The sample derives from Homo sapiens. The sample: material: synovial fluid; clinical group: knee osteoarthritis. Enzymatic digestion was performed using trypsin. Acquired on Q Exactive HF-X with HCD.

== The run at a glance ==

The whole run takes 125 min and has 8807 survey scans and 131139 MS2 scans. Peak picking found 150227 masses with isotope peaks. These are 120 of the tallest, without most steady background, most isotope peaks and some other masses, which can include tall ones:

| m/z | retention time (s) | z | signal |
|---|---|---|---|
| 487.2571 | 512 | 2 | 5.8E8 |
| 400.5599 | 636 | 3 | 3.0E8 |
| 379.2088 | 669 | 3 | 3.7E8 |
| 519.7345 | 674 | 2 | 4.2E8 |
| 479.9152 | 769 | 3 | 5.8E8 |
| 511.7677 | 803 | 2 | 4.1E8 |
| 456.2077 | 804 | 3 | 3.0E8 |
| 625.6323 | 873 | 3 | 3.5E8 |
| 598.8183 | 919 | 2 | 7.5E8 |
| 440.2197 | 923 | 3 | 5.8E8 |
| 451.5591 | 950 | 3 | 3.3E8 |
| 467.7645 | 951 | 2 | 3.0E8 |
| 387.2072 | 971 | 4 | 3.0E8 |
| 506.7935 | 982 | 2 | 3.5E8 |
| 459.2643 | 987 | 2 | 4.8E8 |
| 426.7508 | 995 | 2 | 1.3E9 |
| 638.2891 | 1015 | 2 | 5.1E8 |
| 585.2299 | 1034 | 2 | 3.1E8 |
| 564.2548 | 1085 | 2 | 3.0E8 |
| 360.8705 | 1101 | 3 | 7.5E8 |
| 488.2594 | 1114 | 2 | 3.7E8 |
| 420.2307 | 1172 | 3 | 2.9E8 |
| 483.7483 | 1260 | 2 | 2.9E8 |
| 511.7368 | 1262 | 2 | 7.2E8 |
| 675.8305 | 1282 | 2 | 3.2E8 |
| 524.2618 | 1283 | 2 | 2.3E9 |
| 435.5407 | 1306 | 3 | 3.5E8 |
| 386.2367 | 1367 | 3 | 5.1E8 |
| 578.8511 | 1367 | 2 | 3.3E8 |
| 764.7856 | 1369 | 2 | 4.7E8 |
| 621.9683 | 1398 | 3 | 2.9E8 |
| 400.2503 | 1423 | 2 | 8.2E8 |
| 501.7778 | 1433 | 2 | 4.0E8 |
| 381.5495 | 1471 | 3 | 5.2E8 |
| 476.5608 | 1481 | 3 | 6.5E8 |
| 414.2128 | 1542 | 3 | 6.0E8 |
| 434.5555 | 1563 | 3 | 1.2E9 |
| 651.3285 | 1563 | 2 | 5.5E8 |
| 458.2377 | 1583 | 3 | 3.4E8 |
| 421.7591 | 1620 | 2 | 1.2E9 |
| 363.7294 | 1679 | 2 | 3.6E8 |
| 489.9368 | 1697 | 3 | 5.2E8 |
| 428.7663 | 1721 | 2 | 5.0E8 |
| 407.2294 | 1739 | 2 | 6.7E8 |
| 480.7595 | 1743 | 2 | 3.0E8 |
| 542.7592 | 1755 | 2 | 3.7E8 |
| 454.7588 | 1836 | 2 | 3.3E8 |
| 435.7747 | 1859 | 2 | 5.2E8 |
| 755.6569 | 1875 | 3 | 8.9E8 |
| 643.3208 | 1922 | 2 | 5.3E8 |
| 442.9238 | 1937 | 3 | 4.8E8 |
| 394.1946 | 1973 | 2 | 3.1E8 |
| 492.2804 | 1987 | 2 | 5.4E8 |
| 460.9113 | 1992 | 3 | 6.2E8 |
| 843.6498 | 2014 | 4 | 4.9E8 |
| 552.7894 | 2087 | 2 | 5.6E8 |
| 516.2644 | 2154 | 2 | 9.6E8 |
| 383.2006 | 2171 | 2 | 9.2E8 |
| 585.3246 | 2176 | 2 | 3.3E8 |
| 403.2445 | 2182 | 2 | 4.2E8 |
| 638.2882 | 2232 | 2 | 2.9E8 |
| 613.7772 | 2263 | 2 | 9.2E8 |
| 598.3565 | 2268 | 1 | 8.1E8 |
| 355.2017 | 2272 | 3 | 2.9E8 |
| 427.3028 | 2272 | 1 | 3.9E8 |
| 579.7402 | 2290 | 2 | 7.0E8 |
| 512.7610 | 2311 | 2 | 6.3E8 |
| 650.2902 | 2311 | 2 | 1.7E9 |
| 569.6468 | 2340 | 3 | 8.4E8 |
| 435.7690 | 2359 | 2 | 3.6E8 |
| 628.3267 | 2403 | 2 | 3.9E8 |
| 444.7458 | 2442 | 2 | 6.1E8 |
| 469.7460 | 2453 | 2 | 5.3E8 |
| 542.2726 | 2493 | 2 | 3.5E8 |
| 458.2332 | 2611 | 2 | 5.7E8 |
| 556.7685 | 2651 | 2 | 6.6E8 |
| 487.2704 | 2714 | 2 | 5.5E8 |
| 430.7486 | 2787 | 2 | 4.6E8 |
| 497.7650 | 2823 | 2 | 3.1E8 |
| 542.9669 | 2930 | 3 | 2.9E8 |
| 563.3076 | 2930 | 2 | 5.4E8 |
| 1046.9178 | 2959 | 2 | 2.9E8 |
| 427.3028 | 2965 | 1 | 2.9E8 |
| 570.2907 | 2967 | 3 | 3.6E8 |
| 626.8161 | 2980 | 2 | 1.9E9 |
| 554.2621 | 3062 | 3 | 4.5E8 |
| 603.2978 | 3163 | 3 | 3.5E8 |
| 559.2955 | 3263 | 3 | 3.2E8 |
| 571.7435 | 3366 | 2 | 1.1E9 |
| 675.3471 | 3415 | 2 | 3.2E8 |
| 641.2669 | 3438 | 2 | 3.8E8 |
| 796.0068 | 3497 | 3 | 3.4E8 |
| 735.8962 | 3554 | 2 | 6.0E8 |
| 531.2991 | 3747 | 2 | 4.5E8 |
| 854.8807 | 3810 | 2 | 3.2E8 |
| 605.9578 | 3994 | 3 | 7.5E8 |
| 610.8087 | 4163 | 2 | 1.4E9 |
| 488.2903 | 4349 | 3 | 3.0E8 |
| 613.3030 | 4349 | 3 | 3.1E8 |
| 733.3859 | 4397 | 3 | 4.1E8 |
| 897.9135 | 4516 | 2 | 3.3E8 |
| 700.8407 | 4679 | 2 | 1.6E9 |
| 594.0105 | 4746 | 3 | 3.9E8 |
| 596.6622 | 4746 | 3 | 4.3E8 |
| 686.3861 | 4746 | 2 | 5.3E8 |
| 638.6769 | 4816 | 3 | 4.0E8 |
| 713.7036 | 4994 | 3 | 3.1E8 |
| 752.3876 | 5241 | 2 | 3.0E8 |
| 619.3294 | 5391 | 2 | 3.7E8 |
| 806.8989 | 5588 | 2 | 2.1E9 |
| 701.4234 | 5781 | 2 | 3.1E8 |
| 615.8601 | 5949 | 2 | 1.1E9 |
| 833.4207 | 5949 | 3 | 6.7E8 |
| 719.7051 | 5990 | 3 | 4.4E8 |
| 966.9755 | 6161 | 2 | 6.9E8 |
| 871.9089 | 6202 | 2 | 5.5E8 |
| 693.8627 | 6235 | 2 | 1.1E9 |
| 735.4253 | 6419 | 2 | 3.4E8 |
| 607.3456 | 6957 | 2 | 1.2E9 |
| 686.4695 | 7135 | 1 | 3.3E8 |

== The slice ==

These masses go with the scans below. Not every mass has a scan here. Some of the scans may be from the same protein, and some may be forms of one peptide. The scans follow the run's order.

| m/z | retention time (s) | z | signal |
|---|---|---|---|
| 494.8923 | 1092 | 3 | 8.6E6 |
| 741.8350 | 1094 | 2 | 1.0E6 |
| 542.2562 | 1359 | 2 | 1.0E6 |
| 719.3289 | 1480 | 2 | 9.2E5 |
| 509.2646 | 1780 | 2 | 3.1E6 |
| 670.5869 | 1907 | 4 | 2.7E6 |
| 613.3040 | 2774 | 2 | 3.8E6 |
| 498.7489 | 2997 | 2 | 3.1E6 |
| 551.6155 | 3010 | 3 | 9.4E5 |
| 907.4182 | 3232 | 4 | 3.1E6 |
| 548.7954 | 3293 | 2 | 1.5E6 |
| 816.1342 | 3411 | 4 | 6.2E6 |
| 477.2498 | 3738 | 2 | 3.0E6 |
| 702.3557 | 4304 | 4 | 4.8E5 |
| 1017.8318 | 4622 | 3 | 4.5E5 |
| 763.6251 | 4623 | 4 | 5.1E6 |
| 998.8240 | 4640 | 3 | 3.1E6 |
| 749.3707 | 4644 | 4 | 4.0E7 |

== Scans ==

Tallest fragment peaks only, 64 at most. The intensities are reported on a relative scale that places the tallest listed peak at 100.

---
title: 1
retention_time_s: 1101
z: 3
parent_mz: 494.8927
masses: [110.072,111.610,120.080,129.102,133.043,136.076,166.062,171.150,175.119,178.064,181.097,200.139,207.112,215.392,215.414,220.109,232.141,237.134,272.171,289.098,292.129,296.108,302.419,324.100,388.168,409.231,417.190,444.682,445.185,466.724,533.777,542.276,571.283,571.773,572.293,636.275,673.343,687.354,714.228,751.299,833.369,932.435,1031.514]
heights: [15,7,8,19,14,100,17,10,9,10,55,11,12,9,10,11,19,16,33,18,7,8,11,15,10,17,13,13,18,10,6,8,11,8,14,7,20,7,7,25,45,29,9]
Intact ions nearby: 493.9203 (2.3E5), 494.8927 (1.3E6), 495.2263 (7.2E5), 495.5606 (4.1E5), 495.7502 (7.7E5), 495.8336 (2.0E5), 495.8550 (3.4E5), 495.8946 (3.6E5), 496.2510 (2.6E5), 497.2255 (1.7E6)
Proposed sequence: YC[+57.0215]QVVC[+57.0215]TYHPR (prob. 99%)
Peaks accounted for: imm(H) (110.07), imm(C(cam)) (133.04), imm(Y) (136.08), y_1 (175.12), y_2 (272.17), C[+57.0215]Q internal (289.10), a_2 (296.11), b_2 (324.10), y_3 (409.23), y_6++ (417.19), y_7++ (466.72), y_9-H2O++ (571.28), y_9-NH3++ (571.77), y_4 (572.29), y_5 (673.34), y_6 (833.37), y_7 (932.44), y_8 (1031.51)

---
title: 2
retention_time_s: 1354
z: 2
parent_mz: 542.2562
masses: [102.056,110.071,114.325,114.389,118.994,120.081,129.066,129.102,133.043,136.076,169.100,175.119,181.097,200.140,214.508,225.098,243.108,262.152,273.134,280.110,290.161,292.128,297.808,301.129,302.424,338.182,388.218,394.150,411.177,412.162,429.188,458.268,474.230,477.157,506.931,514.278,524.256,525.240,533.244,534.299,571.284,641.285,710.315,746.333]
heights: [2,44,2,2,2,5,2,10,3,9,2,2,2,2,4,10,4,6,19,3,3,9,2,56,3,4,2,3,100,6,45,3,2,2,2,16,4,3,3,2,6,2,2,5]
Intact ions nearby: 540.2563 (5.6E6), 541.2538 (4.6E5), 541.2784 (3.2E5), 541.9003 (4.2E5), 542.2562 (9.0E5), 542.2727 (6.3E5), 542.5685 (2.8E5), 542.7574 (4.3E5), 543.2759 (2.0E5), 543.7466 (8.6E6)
Proposed sequence: not identified

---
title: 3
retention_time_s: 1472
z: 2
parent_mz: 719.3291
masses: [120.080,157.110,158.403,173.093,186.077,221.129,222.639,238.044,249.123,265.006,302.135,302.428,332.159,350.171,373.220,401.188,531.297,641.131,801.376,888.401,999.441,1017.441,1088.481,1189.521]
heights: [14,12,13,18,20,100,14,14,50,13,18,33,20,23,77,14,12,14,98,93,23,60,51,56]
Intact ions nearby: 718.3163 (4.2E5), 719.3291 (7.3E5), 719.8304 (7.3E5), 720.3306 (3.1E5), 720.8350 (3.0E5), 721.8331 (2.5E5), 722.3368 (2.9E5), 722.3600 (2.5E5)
Proposed sequence: TFTAESPSEDPTR (prob. 99%)
Peaks accounted for: imm(F) (120.08), TA internal (173.09), a_2 (221.13), b_2 (249.12), TAE internal (302.14), b_3-H2O (332.16), b_3 (350.17), y_3 (373.22), y_7++ (401.19), y_7 (801.38), y_8 (888.40), y_9-H2O (999.44), y_9 (1017.44), y_10 (1088.48), y_11 (1189.52)

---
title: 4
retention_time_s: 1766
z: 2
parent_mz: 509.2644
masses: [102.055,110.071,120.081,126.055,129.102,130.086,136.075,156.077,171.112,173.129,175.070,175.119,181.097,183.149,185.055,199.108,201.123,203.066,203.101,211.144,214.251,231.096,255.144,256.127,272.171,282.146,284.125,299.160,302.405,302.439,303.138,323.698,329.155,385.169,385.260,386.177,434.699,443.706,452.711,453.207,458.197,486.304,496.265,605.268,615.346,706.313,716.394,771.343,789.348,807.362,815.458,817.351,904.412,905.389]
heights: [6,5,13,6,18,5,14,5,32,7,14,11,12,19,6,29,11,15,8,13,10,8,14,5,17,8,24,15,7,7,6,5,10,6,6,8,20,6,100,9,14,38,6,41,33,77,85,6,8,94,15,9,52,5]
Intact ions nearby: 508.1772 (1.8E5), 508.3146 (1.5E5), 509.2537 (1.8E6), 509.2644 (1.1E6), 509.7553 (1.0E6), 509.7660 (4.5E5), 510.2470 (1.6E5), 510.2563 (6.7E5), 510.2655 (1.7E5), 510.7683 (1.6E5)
Proposed sequence: DSVTETLPR (prob. 99%)
Peaks accounted for: imm(E) (102.06), a_2 (175.07), y_1 (175.12), b_2-H2O (185.06), b_2 (203.07), y_2-NH3 (255.14), y_2 (272.17), b_3-H2O (284.13), b_4-H2O (385.17), y_3 (385.26), y_4 (486.30), y_5 (615.35), y_6 (716.39), y_7 (815.46)

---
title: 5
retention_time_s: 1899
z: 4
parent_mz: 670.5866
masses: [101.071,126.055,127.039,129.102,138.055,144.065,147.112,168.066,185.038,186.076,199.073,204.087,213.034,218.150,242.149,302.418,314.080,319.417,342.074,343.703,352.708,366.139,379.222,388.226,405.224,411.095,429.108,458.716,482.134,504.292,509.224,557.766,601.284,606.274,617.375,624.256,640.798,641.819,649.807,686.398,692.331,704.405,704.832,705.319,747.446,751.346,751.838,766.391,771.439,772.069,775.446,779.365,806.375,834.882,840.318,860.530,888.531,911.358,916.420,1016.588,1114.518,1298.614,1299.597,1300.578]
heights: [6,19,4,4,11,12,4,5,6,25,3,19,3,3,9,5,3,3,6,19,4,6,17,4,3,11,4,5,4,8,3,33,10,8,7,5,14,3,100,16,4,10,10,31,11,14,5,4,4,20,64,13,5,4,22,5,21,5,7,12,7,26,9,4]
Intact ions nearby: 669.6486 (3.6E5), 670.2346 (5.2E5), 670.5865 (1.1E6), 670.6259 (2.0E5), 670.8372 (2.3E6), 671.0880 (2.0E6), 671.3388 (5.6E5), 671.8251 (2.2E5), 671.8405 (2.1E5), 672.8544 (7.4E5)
Proposed sequence: RTFVLSALQPSPTHSSSNTQR, carrying O-linked sugar of composition HexNAc1Hex1 (+365.132 Da) at an undetermined site (prob. 90%)
Peaks accounted for: imm(Q) (101.07), HexNAc fragment (138.06), HexNAc fragment (144.07), HexNAc-2H2O (168.07), HexNAc-H2O (186.08), HexNAc (204.09), LQ internal (242.15), b_6-H2O++ (343.70), b_6++ (352.71), HexHexNAc (366.14), b_7-H2O++ (379.22), b_7++ (388.23), b_3 (405.22), y_8++ (458.72), b_4 (504.29), y_10++ (557.77), y_11++ (601.28), b_5 (617.38), y_12-H2O++ (640.80), y_12++ (649.81), b_6-H2O (686.40), y_6 (692.33), b_6 (704.41), y_13-H2O++ (704.83), y_13-NH3++ (705.32), a_7 (747.45), Y0+++ (772.07), b_7 (775.45), y_7 (779.37), a_8 (860.53), b_8 (888.53), y_8 (916.42), b_9 (1016.59), y_10 (1114.52), y_12 (1298.61)

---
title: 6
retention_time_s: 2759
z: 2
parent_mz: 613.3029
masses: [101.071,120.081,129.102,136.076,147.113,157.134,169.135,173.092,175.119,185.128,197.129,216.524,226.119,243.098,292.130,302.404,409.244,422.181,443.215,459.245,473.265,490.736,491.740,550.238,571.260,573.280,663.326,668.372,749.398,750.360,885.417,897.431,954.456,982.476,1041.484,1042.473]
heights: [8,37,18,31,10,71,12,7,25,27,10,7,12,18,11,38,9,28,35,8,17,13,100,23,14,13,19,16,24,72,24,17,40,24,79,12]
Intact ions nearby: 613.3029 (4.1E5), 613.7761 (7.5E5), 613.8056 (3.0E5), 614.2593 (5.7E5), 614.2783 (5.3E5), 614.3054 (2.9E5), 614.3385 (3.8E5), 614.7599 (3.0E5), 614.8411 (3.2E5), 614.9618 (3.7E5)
Proposed sequence: ALSGFSLQSC[+57.0215]R (prob. 99%)
Peaks accounted for: imm(Q) (101.07), imm(F) (120.08), a_2 (157.13), y_1 (175.12), b_2 (185.13), SGF internal (292.13), y_3 (422.18), y_4 (550.24), y_5 (663.33), y_6 (750.36), y_7 (897.43), y_8 (954.46), y_9 (1041.48)

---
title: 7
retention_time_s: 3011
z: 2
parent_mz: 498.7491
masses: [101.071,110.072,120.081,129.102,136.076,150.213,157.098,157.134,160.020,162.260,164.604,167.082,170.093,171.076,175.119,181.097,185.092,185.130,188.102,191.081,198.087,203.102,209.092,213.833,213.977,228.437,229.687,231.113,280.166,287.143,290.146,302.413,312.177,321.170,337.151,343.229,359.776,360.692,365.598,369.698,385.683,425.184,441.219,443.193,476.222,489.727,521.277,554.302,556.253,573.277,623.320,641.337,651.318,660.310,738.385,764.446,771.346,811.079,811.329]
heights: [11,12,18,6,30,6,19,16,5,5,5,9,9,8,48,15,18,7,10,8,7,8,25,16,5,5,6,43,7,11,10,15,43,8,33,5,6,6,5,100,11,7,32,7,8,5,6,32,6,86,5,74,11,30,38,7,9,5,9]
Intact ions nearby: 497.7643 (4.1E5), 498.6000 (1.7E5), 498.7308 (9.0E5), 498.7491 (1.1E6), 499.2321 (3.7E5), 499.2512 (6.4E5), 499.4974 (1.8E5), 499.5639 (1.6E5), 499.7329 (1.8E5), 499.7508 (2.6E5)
Proposed sequence: [-17.0265]-QFPSLEHR (prob. 99%)
Peaks accounted for: imm(Q) (101.07), imm(H) (110.07), imm(F) (120.08), PS-CO internal (157.10), PS-H2O internal (167.08), y_1 (175.12), PS internal (185.09), a_2 (231.11), y_2 (312.18), y_5++ (321.17), y_6-H2O++ (360.69), y_6++ (369.70), b_4-H2O (425.18), y_3 (441.22), b_4 (443.19), y_4 (554.30), y_5-H2O (623.32), y_5 (641.34), y_6 (738.39)

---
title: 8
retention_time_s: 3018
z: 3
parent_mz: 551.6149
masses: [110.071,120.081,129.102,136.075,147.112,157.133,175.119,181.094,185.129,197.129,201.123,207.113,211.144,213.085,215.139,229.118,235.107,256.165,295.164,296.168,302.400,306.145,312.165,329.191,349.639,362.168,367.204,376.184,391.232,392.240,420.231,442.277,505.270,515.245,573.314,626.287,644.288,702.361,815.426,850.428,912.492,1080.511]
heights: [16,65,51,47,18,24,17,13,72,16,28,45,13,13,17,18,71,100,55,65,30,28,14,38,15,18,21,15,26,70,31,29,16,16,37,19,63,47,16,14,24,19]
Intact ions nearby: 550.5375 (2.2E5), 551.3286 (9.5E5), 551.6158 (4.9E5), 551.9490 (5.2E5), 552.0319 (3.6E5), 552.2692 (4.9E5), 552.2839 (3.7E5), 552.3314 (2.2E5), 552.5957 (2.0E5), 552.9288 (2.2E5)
Proposed sequence: KPSEDSPPLEMLGPR (prob. 99%)
Peaks accounted for: y_1 (175.12), y_3-NH3 (312.17), y_3 (329.19), b_7-H2O++ (362.17), y_4 (442.28), y_9++ (505.27), y_5 (573.31), b_6-H2O (626.29), b_6 (644.29), y_6 (702.36), y_7 (815.43), y_8 (912.49), b_10 (1080.51)

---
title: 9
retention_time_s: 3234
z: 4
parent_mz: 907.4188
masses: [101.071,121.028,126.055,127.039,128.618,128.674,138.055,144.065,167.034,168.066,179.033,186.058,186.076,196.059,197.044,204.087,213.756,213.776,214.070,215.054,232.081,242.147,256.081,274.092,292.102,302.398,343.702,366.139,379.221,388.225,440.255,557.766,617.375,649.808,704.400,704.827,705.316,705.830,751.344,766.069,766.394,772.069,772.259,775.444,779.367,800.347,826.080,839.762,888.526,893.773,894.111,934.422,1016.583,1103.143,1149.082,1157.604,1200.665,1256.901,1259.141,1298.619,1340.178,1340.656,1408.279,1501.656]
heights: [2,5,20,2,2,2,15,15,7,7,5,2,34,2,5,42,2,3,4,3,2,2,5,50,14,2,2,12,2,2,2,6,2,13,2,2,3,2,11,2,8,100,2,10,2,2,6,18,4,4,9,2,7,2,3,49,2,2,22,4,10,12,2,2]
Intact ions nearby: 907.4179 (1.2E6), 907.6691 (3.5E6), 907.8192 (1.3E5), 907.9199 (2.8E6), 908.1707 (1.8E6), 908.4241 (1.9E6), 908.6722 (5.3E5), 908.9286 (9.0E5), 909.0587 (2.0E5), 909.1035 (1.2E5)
Proposed sequence: unidentified

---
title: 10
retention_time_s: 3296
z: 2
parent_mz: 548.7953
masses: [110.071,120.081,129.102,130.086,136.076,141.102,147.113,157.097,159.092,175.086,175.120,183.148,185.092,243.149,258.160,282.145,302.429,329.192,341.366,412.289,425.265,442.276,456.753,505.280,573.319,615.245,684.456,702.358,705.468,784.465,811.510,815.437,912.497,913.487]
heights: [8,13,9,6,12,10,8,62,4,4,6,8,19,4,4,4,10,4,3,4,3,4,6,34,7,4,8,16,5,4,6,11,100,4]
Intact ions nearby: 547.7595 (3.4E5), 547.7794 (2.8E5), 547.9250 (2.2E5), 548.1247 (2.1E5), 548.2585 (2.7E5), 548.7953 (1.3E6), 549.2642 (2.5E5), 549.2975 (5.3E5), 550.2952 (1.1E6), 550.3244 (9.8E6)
Against scan 8, this peptide measures about 556.25 Da lighter. Recurring here: that scan's y_1, y_3, y_4, y_5, y_6, y_7, y_8 and y_9++.
Proposed sequence: SPPLEMLGPR (prob. 99%)
Peaks accounted for: a_2 (157.10), y_1 (175.12), b_2 (185.09), b_3 (282.15), y_3 (329.19), y_4 (442.28), y_8++ (456.75), y_9++ (505.28), y_5 (573.32), y_6 (702.36), y_7 (815.44), y_8 (912.50)

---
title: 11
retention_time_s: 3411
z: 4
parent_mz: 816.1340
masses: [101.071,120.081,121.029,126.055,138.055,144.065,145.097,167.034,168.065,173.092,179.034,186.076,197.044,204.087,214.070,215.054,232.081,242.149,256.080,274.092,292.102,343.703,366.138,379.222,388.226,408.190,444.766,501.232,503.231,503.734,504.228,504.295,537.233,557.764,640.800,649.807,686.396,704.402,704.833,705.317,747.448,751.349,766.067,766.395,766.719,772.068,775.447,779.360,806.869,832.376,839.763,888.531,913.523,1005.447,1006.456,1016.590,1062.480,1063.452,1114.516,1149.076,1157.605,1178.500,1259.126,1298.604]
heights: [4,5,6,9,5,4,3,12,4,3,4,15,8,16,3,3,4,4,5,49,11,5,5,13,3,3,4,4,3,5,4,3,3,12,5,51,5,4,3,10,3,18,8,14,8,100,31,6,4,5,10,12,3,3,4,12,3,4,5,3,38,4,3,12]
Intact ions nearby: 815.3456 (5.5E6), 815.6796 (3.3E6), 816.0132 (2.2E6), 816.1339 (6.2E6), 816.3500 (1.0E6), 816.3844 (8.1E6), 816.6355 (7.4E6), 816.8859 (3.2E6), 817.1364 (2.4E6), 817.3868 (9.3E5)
Proposed sequence: no reliable match

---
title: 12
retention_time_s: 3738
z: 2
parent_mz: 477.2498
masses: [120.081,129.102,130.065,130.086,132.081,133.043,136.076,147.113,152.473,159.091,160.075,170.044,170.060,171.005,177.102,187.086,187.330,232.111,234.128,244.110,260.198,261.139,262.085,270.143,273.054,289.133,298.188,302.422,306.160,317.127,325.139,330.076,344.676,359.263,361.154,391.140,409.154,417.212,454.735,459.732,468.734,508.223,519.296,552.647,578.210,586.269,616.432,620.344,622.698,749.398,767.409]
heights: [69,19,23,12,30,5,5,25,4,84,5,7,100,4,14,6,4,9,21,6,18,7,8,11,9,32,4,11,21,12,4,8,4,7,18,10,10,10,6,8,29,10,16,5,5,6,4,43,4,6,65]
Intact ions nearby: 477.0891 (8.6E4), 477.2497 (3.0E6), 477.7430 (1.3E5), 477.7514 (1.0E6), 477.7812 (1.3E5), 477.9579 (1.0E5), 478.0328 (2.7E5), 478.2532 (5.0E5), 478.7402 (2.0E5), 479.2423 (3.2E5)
Proposed sequence: WFTC[+57.0215]VLK (prob. 99%)
Peaks accounted for: imm(F) (120.08), y_1-H2O (129.10), y_1-NH3 (130.09), imm(C(cam)) (133.04), y_1 (147.11), imm(W) (159.09), y_2 (260.20), TC[+57.0215] internal (262.09), a_2 (306.16), y_3 (359.26), TC[+57.0215]V internal (361.15), FTC[+57.0215] internal (409.15), prec-NH3++ (468.73), FTC[+57.0215]V internal (508.22), y_4 (519.30), y_5 (620.34), y_6-H2O (749.40), y_6 (767.41)

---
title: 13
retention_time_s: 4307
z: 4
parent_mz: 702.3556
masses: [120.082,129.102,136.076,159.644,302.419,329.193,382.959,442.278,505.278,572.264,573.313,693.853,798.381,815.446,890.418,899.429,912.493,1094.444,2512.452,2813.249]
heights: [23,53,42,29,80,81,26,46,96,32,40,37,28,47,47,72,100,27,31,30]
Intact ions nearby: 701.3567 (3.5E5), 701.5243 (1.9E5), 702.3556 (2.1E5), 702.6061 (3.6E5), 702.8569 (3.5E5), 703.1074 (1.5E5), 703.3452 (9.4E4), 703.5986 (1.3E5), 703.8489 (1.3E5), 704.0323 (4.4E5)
Relative to scan 8, the neutral mass is about 1153.57 Da heavier. Shared peaks include that scan's y_3, y_4, y_5, y_8 and y_9++.
Proposed sequence: ADQDGLKPTIDKPSEDSPPLEMLGPR (prob. 60%); else another sequence or form (prob. 40%)
Peaks accounted for: y_3 (329.19), y_4 (442.28), y_9++ (505.28), y_5 (573.31), y_7 (815.45), b_17-H2O++ (890.42), b_17++ (899.43), y_8 (912.49)

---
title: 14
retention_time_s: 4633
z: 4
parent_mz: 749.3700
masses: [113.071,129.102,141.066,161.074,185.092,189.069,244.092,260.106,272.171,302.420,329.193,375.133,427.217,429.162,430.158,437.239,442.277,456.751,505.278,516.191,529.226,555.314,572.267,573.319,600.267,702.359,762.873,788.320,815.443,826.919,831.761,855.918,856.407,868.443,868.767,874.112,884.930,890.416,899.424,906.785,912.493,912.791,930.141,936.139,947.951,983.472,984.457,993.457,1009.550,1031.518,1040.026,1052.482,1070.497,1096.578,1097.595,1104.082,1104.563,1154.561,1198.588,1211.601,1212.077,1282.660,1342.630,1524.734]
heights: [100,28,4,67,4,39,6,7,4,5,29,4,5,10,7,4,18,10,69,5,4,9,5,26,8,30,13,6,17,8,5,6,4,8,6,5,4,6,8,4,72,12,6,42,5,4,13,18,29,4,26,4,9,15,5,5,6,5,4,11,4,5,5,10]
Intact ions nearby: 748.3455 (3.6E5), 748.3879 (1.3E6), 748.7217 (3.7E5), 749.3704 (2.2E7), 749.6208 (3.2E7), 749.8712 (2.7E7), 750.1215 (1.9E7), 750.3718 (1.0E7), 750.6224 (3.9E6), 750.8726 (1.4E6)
Against scan 8, this peptide measures about 1341.63 Da heavier. Shared peaks include scan 8's y_3, y_4, y_5, y_6, y_7, y_8 and y_9++.
Proposed sequence: GMADQDGLKPTIDKPSEDSPPLEMLGPR (prob. 99%)
Peaks accounted for: a_2 (161.07), PS internal (185.09), b_2 (189.07), DQ internal (244.09), b_3 (260.11), y_2 (272.17), y_3 (329.19), b_4 (375.13), PTID internal (427.22), PSED internal (429.16), ADQD internal (430.16), PPLE internal (437.24), y_4 (442.28), y_8++ (456.75), y_9++ (505.28), PSEDS internal (516.19), PTIDK internal (555.31), y_5 (573.32), y_6 (702.36), y_14++ (762.87), b_8 (788.32), y_7 (815.44), y_15++ (826.92), y_24+++ (874.11), y_8 (912.49), y_26+++ (936.14), b_19-H2O++ (984.46), b_19++ (993.46), y_9 (1009.55), y_19-NH3++ (1031.52), y_19++ (1040.03), y_10 (1096.58), y_11 (1211.60), b_13 (1342.63), y_14 (1524.73)

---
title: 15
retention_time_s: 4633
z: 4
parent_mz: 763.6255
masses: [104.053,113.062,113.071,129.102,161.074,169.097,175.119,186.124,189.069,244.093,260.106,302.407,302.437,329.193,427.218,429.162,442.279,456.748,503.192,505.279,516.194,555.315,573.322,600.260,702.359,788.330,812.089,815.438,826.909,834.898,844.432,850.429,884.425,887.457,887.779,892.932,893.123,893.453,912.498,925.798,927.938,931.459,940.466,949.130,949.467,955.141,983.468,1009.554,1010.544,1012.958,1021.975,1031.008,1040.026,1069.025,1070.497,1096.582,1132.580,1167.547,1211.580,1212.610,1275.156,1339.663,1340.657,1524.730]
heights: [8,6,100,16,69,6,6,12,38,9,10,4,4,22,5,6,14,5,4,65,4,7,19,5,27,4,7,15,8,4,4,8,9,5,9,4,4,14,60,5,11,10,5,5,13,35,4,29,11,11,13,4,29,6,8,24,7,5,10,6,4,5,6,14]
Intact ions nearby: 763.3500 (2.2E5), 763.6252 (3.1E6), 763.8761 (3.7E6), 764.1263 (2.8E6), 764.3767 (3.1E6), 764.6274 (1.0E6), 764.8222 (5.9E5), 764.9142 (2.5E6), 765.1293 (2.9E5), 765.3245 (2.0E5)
Relative to scan 14, this peptide measures about 57.02 Da heavier. Recurring here: scan 14's y_8, y_8++, y_9, y_9++, y_10, y_14, y_15++ and y_19++. Shifted by that mass, divided by the ion's charge: scan 14's b_19++ to 1021.98, y_24+++ to 893.12, y_26+++ to 955.14.
Proposed sequence: GMADQDGLK[+57.0215]PTIDKPSEDSPPLEMLGPR (prob. 85%); else another sequence or form (prob. 15%)
Peaks accounted for: imm(M) (104.05), a_2 (161.07), y_1 (175.12), b_2 (189.07), DQ internal (244.09), b_3 (260.11), y_3 (329.19), PTID internal (427.22), PSED internal (429.16), y_4 (442.28), y_8++ (456.75), b_5 (503.19), y_9++ (505.28), PSEDS internal (516.19), PTIDK internal (555.32), y_5 (573.32), y_6 (702.36), b_8 (788.33), y_22+++ (812.09), y_7 (815.44), y_15++ (826.91), y_23+++ (850.43), y_16++ (884.43), y_24+++ (893.12), y_8 (912.50), y_25+++ (931.46), y_26+++ (955.14), y_9 (1009.55), b_19-H2O++ (1012.96), b_19++ (1021.98), y_19-H2O++ (1031.01), y_19++ (1040.03), b_10 (1070.50), y_10 (1096.58), y_20++ (1132.58), y_23++ (1275.16), y_12 (1340.66), y_14 (1524.73)

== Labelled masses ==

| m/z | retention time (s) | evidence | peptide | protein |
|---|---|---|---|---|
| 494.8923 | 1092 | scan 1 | YC[+57.0215]QVVC[+57.0215]TYHPR | F11 |
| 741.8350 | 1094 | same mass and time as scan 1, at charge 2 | YC[+57.0215]QVVC[+57.0215]TYHPR | F11 |
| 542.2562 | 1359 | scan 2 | unknown | - |
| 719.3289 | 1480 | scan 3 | TFTAESPSEDPTR | F11 |
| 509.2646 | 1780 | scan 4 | DSVTETLPR | F11 |
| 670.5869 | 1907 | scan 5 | RTFVLSALQPSPTHSSSNTQR, carrying O-linked sugar of composition HexNAc1Hex1 (+365.132 Da) at an undetermined site | ITIH1 |
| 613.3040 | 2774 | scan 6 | ALSGFSLQSC[+57.0215]R | F11 |
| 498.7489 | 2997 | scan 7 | [-17.0265]-QFPSLEHR | F11 |
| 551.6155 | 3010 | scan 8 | KPSEDSPPLEMLGPR | ITIH1 |
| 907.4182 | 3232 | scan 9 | unknown | - |
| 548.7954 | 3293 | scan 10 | SPPLEMLGPR | ITIH1 |
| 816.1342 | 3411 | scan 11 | unknown | - |
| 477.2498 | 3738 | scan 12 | WFTC[+57.0215]VLK | F11 |
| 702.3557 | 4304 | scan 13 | ADQDGLKPTIDKPSEDSPPLEMLGPR (uncertain) | ITIH1, if the peptide is right |
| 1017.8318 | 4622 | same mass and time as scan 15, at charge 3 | GMADQDGLK[+57.0215]PTIDKPSEDSPPLEMLGPR | ITIH1 |
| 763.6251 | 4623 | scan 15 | GMADQDGLK[+57.0215]PTIDKPSEDSPPLEMLGPR | ITIH1 |
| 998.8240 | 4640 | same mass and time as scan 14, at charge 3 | GMADQDGLKPTIDKPSEDSPPLEMLGPR | ITIH1 |
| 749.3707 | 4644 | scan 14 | GMADQDGLKPTIDKPSEDSPPLEMLGPR | ITIH1 |

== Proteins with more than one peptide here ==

- Scans 1, 3, 4, 6, 7 and 12: 6 peptides of Coagulation factor XI (F11, P03951). These scans cover residues 45-55, 60-88, 155-162 and 274-284 of its 625 residues.
- Scans 5, 8, 10, 14 and 15: 4 peptides of Inter-alpha-trypsin inhibitor heavy chain H1 (ITIH1, P19827). These scans cover residues 613-661 of its 911 residues. Scan 13 may belong here too.